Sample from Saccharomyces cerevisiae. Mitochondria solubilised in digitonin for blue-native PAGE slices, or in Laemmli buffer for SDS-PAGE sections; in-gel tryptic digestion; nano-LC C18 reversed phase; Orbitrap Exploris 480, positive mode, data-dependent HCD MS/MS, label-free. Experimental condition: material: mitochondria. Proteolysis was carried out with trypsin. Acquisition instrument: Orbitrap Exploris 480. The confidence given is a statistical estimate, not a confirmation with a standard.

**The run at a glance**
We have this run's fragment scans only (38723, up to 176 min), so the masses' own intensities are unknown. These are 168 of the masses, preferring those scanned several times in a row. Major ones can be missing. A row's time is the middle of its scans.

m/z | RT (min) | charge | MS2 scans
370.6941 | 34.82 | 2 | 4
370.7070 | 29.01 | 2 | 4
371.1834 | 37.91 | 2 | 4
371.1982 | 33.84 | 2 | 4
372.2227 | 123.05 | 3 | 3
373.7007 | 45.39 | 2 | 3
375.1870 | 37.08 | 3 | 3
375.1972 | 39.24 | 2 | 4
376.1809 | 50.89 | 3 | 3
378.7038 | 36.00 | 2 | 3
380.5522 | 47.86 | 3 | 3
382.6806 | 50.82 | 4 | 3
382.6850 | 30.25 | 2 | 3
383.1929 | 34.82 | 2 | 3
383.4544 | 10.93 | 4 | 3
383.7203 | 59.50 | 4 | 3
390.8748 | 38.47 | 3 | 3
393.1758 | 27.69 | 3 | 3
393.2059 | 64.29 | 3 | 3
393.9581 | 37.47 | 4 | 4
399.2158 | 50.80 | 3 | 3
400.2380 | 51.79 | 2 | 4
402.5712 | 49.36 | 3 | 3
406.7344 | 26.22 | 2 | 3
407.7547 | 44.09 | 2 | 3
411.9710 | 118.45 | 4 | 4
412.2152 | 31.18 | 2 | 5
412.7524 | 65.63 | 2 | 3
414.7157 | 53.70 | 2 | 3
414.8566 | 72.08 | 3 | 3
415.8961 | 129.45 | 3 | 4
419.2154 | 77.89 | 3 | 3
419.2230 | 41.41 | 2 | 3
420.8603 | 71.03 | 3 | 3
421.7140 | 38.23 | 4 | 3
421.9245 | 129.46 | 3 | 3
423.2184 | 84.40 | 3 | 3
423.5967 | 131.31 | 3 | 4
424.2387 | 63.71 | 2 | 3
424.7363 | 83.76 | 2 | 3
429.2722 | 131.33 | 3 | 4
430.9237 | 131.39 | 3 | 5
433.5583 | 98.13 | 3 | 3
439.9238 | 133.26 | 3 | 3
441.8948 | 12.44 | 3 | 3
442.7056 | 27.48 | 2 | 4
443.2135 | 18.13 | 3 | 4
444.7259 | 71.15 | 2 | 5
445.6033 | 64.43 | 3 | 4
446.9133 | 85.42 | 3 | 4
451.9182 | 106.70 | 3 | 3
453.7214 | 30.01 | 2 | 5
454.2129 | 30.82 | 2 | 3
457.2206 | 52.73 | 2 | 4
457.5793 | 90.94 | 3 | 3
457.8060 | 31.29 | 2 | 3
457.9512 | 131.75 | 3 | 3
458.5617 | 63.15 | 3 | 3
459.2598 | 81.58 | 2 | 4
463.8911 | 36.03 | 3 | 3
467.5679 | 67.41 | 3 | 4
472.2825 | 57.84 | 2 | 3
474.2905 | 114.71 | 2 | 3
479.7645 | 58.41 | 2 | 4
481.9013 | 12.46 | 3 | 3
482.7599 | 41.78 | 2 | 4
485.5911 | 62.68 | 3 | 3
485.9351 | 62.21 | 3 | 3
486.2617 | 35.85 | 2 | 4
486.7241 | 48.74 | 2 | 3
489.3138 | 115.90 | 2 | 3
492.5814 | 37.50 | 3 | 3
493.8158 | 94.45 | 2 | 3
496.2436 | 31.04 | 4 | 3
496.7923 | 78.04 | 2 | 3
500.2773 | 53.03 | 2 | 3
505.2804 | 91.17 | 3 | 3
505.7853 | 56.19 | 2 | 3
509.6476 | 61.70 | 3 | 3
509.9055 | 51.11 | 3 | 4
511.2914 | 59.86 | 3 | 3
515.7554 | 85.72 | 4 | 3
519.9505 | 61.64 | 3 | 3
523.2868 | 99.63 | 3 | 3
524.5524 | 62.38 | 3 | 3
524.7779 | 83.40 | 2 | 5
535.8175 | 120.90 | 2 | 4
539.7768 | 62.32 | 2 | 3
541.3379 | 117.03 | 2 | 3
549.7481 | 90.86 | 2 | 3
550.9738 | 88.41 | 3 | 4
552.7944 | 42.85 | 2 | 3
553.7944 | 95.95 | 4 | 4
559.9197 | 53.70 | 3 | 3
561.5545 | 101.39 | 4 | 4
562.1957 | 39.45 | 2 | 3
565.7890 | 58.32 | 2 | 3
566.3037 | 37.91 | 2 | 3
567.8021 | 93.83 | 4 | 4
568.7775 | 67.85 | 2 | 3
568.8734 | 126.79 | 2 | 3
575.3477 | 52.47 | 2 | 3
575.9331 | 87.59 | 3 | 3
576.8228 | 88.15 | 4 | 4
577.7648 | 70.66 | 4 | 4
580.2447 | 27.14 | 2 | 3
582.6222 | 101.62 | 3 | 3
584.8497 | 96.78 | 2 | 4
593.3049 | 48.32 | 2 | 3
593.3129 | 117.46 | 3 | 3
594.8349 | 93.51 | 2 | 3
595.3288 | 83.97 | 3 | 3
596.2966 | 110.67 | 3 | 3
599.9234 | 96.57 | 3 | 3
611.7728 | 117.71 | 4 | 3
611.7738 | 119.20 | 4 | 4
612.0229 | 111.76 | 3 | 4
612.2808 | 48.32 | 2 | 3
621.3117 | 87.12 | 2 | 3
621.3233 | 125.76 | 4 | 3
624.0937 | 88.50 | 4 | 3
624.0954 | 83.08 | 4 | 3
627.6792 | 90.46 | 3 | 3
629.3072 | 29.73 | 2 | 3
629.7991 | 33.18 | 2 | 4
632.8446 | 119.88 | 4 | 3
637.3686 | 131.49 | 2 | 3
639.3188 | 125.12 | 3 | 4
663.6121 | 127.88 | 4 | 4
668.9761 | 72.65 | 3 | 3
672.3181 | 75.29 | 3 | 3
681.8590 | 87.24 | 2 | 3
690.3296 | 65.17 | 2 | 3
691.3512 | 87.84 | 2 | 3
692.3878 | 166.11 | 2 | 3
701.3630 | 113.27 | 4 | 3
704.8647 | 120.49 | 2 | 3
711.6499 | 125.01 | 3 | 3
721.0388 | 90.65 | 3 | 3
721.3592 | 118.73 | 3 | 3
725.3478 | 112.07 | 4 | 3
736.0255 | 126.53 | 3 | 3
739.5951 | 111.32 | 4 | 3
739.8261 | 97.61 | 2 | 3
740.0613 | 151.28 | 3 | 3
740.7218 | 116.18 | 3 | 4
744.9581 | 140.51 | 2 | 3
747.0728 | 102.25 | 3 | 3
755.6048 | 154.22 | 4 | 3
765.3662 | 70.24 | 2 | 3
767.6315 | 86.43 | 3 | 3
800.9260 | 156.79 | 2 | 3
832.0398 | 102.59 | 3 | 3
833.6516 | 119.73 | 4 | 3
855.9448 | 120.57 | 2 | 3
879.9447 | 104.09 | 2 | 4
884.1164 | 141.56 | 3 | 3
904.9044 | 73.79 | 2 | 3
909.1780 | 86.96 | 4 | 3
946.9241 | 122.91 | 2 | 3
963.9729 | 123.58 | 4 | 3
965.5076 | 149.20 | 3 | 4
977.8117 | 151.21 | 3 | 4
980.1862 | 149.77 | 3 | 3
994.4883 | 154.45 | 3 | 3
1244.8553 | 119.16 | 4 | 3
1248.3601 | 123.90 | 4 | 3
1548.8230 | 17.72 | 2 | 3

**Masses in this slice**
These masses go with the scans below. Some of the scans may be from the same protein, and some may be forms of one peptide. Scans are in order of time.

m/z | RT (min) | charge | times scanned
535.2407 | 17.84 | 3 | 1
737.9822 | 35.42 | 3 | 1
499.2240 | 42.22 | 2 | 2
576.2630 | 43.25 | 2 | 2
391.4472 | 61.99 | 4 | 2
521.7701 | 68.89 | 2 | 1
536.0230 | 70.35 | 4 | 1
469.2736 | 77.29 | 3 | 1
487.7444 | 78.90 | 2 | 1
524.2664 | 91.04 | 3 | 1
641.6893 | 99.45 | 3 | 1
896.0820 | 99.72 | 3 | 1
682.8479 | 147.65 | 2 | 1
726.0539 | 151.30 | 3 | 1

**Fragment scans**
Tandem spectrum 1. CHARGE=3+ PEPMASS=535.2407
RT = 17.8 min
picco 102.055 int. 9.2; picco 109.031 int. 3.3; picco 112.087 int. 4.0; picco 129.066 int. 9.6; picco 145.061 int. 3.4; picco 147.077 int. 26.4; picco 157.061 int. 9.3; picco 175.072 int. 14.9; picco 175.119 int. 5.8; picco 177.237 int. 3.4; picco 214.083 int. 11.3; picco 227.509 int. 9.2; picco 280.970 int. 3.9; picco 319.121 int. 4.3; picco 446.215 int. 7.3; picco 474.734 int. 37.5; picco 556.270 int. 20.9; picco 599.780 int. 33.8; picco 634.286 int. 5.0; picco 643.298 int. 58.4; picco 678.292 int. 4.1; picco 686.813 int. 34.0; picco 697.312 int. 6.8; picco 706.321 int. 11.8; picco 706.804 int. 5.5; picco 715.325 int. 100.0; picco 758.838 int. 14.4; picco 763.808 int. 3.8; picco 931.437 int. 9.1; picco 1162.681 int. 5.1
Call: SSGSSSYGSGGRQSGSR - 99%
What each peak is:
  112.087 immonium R-NH3
  145.061 internal-SG
  147.077 a2
  157.061 b2-H2O
  175.072 b2
  175.119 y1
  214.083 b3-H2O
  319.121 b4
  474.734 y10²⁺
  556.270 y11²⁺
  599.780 y12²⁺
  634.286 y13-H2O²⁺
  643.298 y13²⁺
  678.292 y14-NH3²⁺
  686.813 y14²⁺
  706.321 y15-H2O²⁺
  706.804 y15-NH3²⁺
  715.325 y15²⁺
  758.838 y16²⁺
  931.437 y10-NH3

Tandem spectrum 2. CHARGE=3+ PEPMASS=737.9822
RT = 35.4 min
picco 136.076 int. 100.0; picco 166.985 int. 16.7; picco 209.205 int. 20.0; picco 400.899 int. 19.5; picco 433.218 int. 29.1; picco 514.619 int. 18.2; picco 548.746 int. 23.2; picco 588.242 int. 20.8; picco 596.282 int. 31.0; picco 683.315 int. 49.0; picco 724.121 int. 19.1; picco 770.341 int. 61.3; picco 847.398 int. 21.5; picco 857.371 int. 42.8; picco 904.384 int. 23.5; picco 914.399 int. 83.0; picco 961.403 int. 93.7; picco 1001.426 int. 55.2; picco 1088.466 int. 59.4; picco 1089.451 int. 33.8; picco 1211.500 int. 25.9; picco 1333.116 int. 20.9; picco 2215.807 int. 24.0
Call: GGSGGRGSSSGGGYSSGSSSYGSGGR - 90%
What each peak is:
  136.076 immonium Y
  433.218 y5
  596.282 y6
  683.315 y7
  770.341 y8
  857.371 y9
  904.384 b12
  914.399 y10
  961.403 b13
  1001.426 y11
  1088.466 y12
  1211.500 b15

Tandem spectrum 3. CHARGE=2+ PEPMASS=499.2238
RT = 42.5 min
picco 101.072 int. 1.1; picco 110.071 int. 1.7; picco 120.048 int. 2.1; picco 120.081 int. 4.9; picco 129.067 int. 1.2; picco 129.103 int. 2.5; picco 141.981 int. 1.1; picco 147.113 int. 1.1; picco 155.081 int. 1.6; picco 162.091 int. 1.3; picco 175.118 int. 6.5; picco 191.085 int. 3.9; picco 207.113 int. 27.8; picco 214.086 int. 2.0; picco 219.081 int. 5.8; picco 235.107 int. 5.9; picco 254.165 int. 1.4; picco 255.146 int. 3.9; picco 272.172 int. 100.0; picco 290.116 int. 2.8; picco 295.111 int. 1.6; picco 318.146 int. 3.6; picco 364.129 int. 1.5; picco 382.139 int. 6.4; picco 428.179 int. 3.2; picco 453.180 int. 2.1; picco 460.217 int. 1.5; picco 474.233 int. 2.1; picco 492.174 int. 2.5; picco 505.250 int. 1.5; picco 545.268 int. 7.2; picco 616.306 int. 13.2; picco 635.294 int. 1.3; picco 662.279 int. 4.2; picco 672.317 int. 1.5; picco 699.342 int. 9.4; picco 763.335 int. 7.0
Call: SFM[Oxidation]AASDPR - 99%
What each peak is:
  120.081 immonium F
  175.118 y1
  191.085 internal-M[Oxidation]A-CO
  207.113 a2
  219.081 internal-M[Oxidation]A
  235.107 b2
  255.146 y2-NH3
  272.172 y2
  290.116 internal-M[Oxidation]AA
  295.111 internal-FM[Oxidation]
  318.146 b3-CH4SO
  364.129 b3-H2O
  382.139 b3
  453.180 b4
  460.217 b5-CH4SO
  474.233 y4
  545.268 y5
  616.306 y6
  662.279 b7-CH4SO
  699.342 y7-CH4SO
  763.335 y7

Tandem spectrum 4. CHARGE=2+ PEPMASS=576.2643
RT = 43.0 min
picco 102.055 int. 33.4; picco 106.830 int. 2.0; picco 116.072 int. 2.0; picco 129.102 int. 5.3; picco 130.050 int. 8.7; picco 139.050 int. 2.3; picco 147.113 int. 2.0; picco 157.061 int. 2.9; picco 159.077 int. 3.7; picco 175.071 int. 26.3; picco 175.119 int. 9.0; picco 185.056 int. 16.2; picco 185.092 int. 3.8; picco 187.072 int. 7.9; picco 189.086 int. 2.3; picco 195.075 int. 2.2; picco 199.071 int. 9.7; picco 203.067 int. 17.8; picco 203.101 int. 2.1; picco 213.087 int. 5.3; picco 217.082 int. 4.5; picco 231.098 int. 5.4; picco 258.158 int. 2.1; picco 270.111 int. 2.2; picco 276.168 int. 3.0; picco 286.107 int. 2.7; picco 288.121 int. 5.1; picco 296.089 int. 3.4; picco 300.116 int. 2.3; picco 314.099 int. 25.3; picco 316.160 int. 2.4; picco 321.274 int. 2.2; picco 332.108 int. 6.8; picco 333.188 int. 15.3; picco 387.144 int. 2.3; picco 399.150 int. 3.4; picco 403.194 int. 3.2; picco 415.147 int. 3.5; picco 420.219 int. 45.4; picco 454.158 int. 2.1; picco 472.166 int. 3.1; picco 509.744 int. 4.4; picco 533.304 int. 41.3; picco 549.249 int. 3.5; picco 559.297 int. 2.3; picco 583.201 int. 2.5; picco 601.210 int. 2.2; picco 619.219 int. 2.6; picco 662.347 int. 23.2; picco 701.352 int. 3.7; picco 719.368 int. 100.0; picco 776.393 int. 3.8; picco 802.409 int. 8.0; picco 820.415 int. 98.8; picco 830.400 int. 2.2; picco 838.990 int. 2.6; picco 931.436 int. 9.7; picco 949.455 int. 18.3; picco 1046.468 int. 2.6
Call: DSETGELSGTR - 99%
What each peak is:
  102.055 immonium E
  159.077 internal-TG
  175.071 a2
  175.119 y1
  185.056 b2-H2O
  187.072 internal-GE
  189.086 internal-SE-CO
  199.071 internal-SE-H2O
  203.067 b2
  203.101 internal-ET-CO
  213.087 internal-ET-H2O
  217.082 internal-SE
  231.098 internal-ET
  258.158 y2-H2O
  276.168 y2
  288.121 internal-ETG
  314.099 b3-H2O
  316.160 y3-NH3
  332.108 b3
  333.188 y3
  403.194 y4-NH3
  415.147 b4-H2O
  420.219 y4
  472.166 b5-H2O
  509.744 y10-H2O²⁺
  533.304 y5
  601.210 b6-H2O
  619.219 b6
  662.347 y6
  701.352 y7-H2O
  719.368 y7
  802.409 y8-H2O
  820.415 y8
  949.455 y9

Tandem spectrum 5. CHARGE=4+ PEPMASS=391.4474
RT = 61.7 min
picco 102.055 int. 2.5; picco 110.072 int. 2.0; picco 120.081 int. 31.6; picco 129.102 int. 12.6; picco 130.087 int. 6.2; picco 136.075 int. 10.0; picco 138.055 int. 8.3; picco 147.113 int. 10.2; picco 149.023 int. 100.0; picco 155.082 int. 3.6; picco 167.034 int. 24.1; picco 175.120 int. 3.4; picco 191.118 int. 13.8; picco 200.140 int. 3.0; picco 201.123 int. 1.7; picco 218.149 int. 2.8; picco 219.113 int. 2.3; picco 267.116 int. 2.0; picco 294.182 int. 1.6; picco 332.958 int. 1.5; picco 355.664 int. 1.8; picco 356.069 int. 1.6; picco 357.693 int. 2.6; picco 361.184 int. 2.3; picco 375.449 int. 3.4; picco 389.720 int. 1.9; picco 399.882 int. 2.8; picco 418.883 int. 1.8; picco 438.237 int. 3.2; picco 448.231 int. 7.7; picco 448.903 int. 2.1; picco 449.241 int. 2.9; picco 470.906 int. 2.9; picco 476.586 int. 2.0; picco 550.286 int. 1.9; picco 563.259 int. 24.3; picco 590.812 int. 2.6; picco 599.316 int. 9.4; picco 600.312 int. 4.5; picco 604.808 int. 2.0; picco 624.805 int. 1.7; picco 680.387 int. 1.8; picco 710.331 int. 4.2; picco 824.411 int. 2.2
Call: not identified

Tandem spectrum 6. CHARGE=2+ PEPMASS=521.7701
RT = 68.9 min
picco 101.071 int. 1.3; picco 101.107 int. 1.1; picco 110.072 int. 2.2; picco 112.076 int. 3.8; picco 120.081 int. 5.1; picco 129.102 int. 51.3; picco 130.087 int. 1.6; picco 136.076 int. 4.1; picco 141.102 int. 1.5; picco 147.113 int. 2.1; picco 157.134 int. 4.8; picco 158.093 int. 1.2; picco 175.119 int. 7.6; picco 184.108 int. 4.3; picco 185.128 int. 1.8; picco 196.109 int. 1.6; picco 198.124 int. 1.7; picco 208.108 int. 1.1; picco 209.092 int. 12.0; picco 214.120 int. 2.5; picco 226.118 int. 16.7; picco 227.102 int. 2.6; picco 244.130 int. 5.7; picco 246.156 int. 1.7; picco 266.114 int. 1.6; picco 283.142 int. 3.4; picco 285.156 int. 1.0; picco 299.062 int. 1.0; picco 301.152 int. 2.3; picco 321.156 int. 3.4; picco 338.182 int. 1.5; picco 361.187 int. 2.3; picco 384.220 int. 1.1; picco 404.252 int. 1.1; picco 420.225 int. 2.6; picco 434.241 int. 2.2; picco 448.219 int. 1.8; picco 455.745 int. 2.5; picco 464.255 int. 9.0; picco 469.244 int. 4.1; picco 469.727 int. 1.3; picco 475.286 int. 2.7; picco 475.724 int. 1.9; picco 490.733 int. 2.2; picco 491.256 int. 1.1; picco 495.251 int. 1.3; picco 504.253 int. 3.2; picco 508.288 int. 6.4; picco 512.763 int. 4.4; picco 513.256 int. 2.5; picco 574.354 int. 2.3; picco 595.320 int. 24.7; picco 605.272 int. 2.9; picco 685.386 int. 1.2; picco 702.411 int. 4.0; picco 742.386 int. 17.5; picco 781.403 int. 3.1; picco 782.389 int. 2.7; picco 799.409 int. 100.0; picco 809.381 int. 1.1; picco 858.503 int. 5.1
Call: DKGFSGLYR - 99%
What each peak is:
  101.107 immonium K
  120.081 immonium F
  136.076 immonium Y
  158.093 y1-NH3
  175.119 y1
  226.118 b2-H2O
  227.102 b2-NH3
  244.130 b2
  283.142 b3-H2O
  301.152 b3
  321.156 y2-NH3
  338.182 y2
  420.225 a4
  434.241 y3-NH3
  448.219 b4
  455.745 y8-NH3²⁺
  464.255 y8²⁺
  491.256 y4-NH3
  508.288 y4
  512.763 precursor-H2O²⁺
  513.256 precursor-NH3²⁺
  595.320 y5
  742.386 y6
  781.403 y7-H2O
  782.389 y7-NH3
  799.409 y7

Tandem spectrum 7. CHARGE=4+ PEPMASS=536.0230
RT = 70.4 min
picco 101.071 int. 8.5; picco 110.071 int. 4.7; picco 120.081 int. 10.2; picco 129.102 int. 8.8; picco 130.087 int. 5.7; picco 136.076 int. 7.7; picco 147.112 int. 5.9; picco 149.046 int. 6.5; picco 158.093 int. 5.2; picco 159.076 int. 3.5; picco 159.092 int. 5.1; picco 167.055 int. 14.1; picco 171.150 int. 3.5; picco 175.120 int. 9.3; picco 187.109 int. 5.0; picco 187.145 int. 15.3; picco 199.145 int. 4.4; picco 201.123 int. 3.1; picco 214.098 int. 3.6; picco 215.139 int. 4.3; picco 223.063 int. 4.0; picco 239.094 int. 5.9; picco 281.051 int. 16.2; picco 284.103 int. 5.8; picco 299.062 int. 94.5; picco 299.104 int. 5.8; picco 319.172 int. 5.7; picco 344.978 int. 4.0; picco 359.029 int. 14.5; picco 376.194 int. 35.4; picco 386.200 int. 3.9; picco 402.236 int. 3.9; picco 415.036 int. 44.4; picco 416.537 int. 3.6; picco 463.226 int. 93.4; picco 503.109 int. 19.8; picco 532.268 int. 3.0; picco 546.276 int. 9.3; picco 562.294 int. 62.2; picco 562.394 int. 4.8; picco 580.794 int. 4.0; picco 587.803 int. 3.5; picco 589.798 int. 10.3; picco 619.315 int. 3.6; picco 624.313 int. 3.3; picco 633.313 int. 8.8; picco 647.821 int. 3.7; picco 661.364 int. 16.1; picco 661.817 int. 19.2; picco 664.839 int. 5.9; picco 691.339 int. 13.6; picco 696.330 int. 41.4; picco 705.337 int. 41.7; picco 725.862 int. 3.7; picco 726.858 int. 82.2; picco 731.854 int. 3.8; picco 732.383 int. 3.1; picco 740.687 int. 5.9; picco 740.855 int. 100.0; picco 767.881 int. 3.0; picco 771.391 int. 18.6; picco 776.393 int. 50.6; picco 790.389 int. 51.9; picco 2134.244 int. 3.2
Call: GRGGGGGGFR[Dimethyl]GFSSGSAVVSGGSR - 45% / GR[Dimethyl]GGGGGGFRGFSSGSAVVSGGSR - 35% / another sequence or form - 20%
What each peak is, assuming the first:
  120.081 immonium F
  158.093 y1-NH3
  159.076 internal-SA
  171.150 internal-VV-CO
  175.120 y1
  187.109 internal-VS
  199.145 internal-VV
  319.172 y3
  376.194 y4
  463.226 y5
  546.276 b12²⁺
  562.294 y6
  580.794 b13-H2O²⁺
  589.798 b13²⁺
  624.313 y21³⁺
  633.313 b14²⁺
  661.364 y7
  661.817 b15²⁺
  696.330 b16-H2O²⁺
  705.337 b16²⁺
  731.854 b17-H2O²⁺
  740.855 b17²⁺
  790.389 b18²⁺

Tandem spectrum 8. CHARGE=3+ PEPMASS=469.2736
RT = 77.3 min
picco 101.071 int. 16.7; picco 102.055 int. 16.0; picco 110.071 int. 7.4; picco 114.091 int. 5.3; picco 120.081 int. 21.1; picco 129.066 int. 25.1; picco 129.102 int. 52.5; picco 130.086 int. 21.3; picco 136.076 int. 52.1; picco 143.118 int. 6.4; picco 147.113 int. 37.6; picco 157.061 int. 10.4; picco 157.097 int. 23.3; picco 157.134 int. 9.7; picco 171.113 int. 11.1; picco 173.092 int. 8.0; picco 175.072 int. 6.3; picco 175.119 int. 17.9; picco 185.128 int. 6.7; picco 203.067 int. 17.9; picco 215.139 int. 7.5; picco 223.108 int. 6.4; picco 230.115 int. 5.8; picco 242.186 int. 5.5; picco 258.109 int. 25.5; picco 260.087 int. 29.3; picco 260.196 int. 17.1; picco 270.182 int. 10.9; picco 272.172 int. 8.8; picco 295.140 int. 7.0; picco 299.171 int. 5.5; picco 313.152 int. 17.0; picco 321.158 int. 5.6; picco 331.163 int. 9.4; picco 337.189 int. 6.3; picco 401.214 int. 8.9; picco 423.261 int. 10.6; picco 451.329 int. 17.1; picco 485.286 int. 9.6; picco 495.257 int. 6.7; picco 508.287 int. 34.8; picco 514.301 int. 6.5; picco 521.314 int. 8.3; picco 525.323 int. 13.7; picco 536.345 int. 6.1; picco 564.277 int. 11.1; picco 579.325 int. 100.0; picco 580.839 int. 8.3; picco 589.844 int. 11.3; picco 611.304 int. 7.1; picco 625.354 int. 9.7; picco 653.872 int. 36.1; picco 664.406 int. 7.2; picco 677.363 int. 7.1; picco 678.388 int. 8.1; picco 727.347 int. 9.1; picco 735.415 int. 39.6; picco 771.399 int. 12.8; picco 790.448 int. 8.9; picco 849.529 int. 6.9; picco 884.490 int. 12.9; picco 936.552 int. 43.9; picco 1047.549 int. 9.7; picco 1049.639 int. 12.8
Call: VGAEISK[Carbamidomethyl]QIYLK - 90%
What each peak is:
  101.071 immonium Q
  102.055 immonium E
  129.102 a2
  130.086 y1-NH3
  136.076 immonium Y
  147.113 y1
  157.097 b2
  242.186 y2-H2O
  258.109 internal-GAE
  260.196 y2
  401.214 internal-SK[Carbamidomethyl]Q
  423.261 y3
  514.301 internal-ISK[Carbamidomethyl]Q
  525.323 y8²⁺
  536.345 y4
  580.839 y9-H2O²⁺
  589.844 y9²⁺
  653.872 y11²⁺
  664.406 y5
  849.529 y6
  936.552 y7
  1049.639 y8

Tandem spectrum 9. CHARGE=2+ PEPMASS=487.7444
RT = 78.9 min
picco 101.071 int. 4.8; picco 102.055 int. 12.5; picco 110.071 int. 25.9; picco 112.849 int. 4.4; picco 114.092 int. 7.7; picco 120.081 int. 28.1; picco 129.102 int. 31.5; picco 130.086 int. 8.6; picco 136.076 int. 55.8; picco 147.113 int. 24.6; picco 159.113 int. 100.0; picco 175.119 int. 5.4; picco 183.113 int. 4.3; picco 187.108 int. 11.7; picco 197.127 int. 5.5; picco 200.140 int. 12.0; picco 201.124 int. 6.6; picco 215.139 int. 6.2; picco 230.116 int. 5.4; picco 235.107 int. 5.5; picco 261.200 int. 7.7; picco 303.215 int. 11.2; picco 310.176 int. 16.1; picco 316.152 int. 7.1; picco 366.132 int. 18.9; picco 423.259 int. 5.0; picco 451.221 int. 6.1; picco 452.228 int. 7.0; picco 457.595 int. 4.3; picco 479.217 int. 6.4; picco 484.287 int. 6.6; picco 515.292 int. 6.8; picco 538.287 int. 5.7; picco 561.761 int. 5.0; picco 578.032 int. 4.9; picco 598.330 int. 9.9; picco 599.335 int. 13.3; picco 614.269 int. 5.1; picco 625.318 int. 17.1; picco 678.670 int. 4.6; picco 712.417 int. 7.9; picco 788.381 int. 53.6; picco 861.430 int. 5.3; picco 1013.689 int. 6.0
Call: SVYSN[Deamidated]LYK - 99%
What each peak is:
  129.102 y1-H2O
  130.086 y1-NH3
  136.076 immonium Y
  147.113 y1
  159.113 a2
  187.108 b2
  310.176 y2
  316.152 internal-SN[Deamidated]L
  366.132 internal-YSN[Deamidated]
  423.259 y3
  479.217 internal-YSN[Deamidated]L
  538.287 y4
  625.318 y5
  788.381 y6

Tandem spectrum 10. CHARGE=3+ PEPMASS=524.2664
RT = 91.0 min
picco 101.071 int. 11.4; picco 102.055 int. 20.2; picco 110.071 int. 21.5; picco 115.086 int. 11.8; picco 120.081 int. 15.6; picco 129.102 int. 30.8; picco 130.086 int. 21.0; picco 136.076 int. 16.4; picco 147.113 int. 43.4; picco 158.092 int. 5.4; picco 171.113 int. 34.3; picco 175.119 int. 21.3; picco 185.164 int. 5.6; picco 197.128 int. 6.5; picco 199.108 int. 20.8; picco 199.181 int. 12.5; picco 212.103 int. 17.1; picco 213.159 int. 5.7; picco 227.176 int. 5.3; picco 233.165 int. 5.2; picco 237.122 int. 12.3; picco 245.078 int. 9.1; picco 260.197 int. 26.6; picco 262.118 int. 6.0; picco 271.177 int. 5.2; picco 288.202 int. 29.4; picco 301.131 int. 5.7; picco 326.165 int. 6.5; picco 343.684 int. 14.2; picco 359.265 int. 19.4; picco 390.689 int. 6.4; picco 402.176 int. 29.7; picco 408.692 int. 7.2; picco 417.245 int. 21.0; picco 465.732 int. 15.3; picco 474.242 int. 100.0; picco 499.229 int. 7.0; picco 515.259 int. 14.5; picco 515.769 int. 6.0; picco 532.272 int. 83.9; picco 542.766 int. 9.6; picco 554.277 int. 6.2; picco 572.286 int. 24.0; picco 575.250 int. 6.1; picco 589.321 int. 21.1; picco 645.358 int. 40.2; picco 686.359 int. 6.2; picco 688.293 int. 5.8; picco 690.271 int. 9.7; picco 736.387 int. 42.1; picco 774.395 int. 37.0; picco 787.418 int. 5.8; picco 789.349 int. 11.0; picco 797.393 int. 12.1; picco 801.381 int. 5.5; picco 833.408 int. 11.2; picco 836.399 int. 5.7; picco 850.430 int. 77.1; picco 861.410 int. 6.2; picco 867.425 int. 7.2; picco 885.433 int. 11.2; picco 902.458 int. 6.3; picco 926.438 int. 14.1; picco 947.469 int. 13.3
Call: TYHLGPQEIDEIR - 99%
What each peak is:
  101.071 immonium Q
  102.055 immonium E
  110.071 immonium H
  136.076 immonium Y
  158.092 y1-NH3
  175.119 y1
  237.122 a2
  271.177 y2-NH3
  288.202 y2
  326.165 b6-H2O²⁺
  390.689 b7-NH3²⁺
  402.176 b3
  417.245 y3
  515.259 b4
  532.272 y4
  554.277 b5-H2O
  572.286 b5
  645.358 y5
  774.395 y6
  797.393 b7
  885.433 y7-NH3
  902.458 y7
  926.438 b8

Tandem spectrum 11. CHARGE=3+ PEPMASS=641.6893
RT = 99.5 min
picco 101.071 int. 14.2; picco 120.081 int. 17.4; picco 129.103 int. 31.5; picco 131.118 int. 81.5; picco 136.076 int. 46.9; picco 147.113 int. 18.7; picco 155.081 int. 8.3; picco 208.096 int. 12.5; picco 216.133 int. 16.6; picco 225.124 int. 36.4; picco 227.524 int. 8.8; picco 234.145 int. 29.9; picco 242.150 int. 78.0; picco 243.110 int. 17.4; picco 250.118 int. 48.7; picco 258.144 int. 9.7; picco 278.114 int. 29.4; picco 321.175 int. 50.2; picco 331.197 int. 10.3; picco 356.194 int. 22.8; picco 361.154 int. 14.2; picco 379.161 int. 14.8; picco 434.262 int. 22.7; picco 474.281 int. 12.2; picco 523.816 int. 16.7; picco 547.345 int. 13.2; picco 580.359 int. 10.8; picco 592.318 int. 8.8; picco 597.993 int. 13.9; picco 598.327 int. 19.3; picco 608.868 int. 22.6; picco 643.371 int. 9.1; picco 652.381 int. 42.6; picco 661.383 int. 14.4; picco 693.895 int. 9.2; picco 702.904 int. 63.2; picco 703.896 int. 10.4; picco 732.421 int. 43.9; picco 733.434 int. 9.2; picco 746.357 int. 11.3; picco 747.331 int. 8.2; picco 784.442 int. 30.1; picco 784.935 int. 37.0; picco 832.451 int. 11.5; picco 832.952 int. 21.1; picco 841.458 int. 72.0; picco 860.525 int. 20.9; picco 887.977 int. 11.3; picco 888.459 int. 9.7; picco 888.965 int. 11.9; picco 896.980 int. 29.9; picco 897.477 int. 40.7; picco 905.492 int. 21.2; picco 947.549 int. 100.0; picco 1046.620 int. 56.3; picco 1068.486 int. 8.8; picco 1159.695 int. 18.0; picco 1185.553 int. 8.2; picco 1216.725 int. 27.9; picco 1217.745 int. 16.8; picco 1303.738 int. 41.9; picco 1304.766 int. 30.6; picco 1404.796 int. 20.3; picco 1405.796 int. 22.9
Call: IQNYTSGLVSKANLLSSK - 99%
What each peak is:
  101.071 immonium Q
  129.103 y1-H2O
  136.076 immonium Y
  147.113 y1
  216.133 y2-H2O
  225.124 b2-NH3
  234.145 y2
  242.150 b2
  243.110 internal-QN
  250.118 internal-NY-CO
  258.144 internal-SGL
  278.114 internal-NY
  321.175 y3
  331.197 y6²⁺
  356.194 b3
  379.161 internal-NYT
  434.262 y4
  474.281 y9²⁺
  523.816 y10²⁺
  547.345 y5
  580.359 y11²⁺
  608.868 y12²⁺
  643.371 y6-H2O
  652.381 y13²⁺
  661.383 y6
  693.895 y14-H2O²⁺
  702.904 y14²⁺
  732.421 y7
  746.357 b7-H2O
  747.331 b7-NH3
  784.442 y15²⁺
  832.451 y16-H2O²⁺
  832.952 y16-NH3²⁺
  841.458 y16²⁺
  860.525 y8
  888.965 b17²⁺
  896.980 y17-NH3²⁺
  897.477 y17-NH3²⁺ M+1
  905.492 y17²⁺
  947.549 y9
  1046.620 y10
  1159.695 y11
  1216.725 y12
  1303.738 y13
  1404.796 y14
  1405.796 y14 M+1

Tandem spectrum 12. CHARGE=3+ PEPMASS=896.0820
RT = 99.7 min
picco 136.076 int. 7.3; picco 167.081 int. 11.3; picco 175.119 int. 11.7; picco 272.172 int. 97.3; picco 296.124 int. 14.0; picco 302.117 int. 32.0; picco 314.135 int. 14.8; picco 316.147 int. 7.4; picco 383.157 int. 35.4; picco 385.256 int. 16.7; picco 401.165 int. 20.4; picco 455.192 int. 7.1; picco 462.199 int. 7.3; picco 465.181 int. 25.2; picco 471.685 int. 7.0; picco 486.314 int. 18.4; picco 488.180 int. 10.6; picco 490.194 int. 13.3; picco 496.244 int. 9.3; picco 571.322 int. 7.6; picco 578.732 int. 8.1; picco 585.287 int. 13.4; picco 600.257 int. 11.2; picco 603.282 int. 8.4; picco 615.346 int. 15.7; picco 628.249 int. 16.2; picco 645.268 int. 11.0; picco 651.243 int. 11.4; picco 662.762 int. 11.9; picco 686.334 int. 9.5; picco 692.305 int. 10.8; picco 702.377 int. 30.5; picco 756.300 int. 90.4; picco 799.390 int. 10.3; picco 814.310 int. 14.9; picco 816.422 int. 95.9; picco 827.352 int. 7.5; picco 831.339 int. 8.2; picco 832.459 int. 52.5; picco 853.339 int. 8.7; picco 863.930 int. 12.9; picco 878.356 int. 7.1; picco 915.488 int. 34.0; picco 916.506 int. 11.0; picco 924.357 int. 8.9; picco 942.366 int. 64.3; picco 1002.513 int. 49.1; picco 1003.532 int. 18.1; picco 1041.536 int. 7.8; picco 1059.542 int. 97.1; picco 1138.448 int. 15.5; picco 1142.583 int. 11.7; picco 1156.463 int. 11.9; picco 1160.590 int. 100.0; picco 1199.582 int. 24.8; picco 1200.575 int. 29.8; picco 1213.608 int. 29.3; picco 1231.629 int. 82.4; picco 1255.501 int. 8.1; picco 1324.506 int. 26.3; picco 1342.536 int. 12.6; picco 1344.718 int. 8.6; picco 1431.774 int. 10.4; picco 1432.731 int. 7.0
Call: DAPGM[Oxidation]YYQPSESIATGSVNSETIPR - 98%
What each peak is:
  136.076 immonium Y
  175.119 y1
  272.172 y2
  296.124 internal-PSE-H2O
  302.117 internal-PGM[Oxidation]
  314.135 internal-PSE
  385.256 y3
  401.165 internal-PSES
  455.192 internal-YYQ
  465.181 internal-PGM[Oxidation]Y
  488.180 b5
  585.287 internal-PSESIA
  615.346 y5
  651.243 b6
  702.377 y6
  756.300 internal-PGM[Oxidation]YYQ
  799.390 y7-NH3
  814.310 b7
  816.422 y7
  863.930 y17-H2O²⁺
  915.488 y8
  924.357 b8-H2O
  942.366 b8
  1002.513 y9
  1041.536 y10-H2O
  1059.542 y10
  1142.583 y11-H2O
  1160.590 y11
  1213.608 y12-H2O
  1231.629 y12
  1255.501 b11
  1324.506 b12-H2O
  1342.536 b12
  1344.718 y13

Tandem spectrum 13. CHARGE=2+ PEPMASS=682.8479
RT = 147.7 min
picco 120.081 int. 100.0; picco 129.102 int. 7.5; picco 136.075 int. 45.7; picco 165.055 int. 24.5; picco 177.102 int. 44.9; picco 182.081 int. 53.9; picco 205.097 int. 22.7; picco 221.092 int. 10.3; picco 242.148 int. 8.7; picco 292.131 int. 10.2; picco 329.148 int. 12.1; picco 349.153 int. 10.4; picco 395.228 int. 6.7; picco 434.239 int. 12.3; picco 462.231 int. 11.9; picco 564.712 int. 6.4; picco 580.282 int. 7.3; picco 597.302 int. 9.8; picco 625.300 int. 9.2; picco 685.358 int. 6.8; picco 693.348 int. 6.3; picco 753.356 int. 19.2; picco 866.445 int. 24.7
Call: YGAYGIQLIGFY - 99%
What each peak is:
  120.081 immonium F
  136.075 immonium Y
  177.102 internal-GF-CO
  182.081 y1
  205.097 internal-GF
  221.092 b2
  242.148 internal-IQ
  292.131 b3
  329.148 y2
  349.153 internal-GAYG
  462.231 internal-YGIQ
  597.302 a6
  625.300 b6
  753.356 b7
  866.445 b8

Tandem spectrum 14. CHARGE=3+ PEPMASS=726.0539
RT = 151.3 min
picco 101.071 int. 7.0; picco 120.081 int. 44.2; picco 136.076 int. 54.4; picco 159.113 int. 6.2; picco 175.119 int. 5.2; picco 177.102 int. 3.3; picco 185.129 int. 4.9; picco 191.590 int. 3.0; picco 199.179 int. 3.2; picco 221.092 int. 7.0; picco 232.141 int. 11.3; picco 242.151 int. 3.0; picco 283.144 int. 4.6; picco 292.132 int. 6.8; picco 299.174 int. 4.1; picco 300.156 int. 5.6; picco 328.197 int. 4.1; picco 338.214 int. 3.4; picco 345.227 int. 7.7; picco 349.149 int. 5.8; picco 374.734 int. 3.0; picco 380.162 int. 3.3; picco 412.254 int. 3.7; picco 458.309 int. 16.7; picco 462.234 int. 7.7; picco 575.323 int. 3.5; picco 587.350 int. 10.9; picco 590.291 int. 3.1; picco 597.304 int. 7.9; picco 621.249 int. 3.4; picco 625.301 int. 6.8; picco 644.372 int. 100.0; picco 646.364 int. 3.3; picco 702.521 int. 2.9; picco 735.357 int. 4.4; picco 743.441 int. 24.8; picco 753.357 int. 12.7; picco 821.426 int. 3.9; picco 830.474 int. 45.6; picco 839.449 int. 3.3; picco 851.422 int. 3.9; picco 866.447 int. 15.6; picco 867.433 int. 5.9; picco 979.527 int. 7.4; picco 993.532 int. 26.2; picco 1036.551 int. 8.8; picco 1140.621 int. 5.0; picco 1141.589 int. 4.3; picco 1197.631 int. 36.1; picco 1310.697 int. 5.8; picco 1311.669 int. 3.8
Against scan 13, this peptide measures about 811.46 Da heavier. Recurring here: that scan's b2, b3, b6, b7 and b8. Shifted by that mass: scan 13's y1 to 993.532 (y9 here), y2 to 1140.621 (y10 here).
Call: YGAYGIQLIGFYSVGEIIGR - 99%
What each peak is:
  101.071 immonium Q
  120.081 immonium F
  136.076 immonium Y
  175.119 y1
  221.092 b2
  232.141 y2
  242.151 internal-IQ
  292.132 b3
  300.156 internal-GEI
  328.197 y3-NH3
  345.227 y3
  349.149 internal-GAYG
  412.254 internal-GIQL
  458.309 y4
  462.234 internal-YGIQ
  587.350 y5
  597.304 a6
  625.301 b6
  644.372 y6
  735.357 b7-H2O
  743.441 y7
  753.357 b7
  830.474 y8
  866.447 b8
  979.527 b9
  993.532 y9
  1036.551 b10
  1140.621 y10
  1197.631 y11
  1310.697 y12

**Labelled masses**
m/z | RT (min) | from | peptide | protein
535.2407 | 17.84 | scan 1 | SSGSSSYGSGGRQSGSR | KRT2 of Homo sapiens (or a close relative), a contaminant
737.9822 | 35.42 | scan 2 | GGSGGRGSSSGGGYSSGSSSYGSGGR | KRT2 of Homo sapiens (or a close relative), a contaminant
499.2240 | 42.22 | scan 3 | SFM[Oxidation]AASDPR | MRPL20
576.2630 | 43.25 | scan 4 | DSETGELSGTR | CTP1
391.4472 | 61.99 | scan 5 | no label | -
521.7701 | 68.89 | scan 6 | DKGFSGLYR | CTP1
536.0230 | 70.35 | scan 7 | GRGGGGGGFR[Dimethyl]GFSSGSAVVSGGSR (only a guess) | KRT2 of Homo sapiens (or a close relative), a contaminant, if the peptide is right
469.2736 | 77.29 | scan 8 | VGAEISK[Carbamidomethyl]QIYLK | ATP20
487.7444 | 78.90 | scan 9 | SVYSN[Deamidated]LYK | ATP20
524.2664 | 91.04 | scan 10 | TYHLGPQEIDEIR | MRPL20
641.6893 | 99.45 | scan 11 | IQNYTSGLVSKANLLSSK | ATP20
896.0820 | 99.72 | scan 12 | DAPGM[Oxidation]YYQPSESIATGSVNSETIPR | MRPL20
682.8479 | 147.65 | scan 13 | YGAYGIQLIGFY | ATP20
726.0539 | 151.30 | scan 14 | YGAYGIQLIGFYSVGEIIGR | ATP20

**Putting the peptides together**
- Scans 1 and 2: 2 peptides of Keratin, type II cytoskeletal 2 epidermal (KRT2, P35908, Homo sapiens), a common contaminant. These scans cover residues 519-549 of its 639 residues. Scan 7 may belong here too.
- Scans 3, 10 and 12: 3 peptides of Large ribosomal subunit protein mL58 (MRPL20, P22354). These scans cover residues 49-82 and 111-123 of its 195 residues.
- Scans 4 and 6: 2 peptides of Tricarboxylate transport protein (CTP1, P38152). These scans cover residues 100-110 and 165-173 of its 299 residues.
- Scans 8, 9, 11, 13 and 14: 5 peptides of ATP synthase subunit g, mitochondrial (ATP20, Q12233). These scans cover residues 5-22, 29-40, 53-60 and 87-106 of its 115 residues.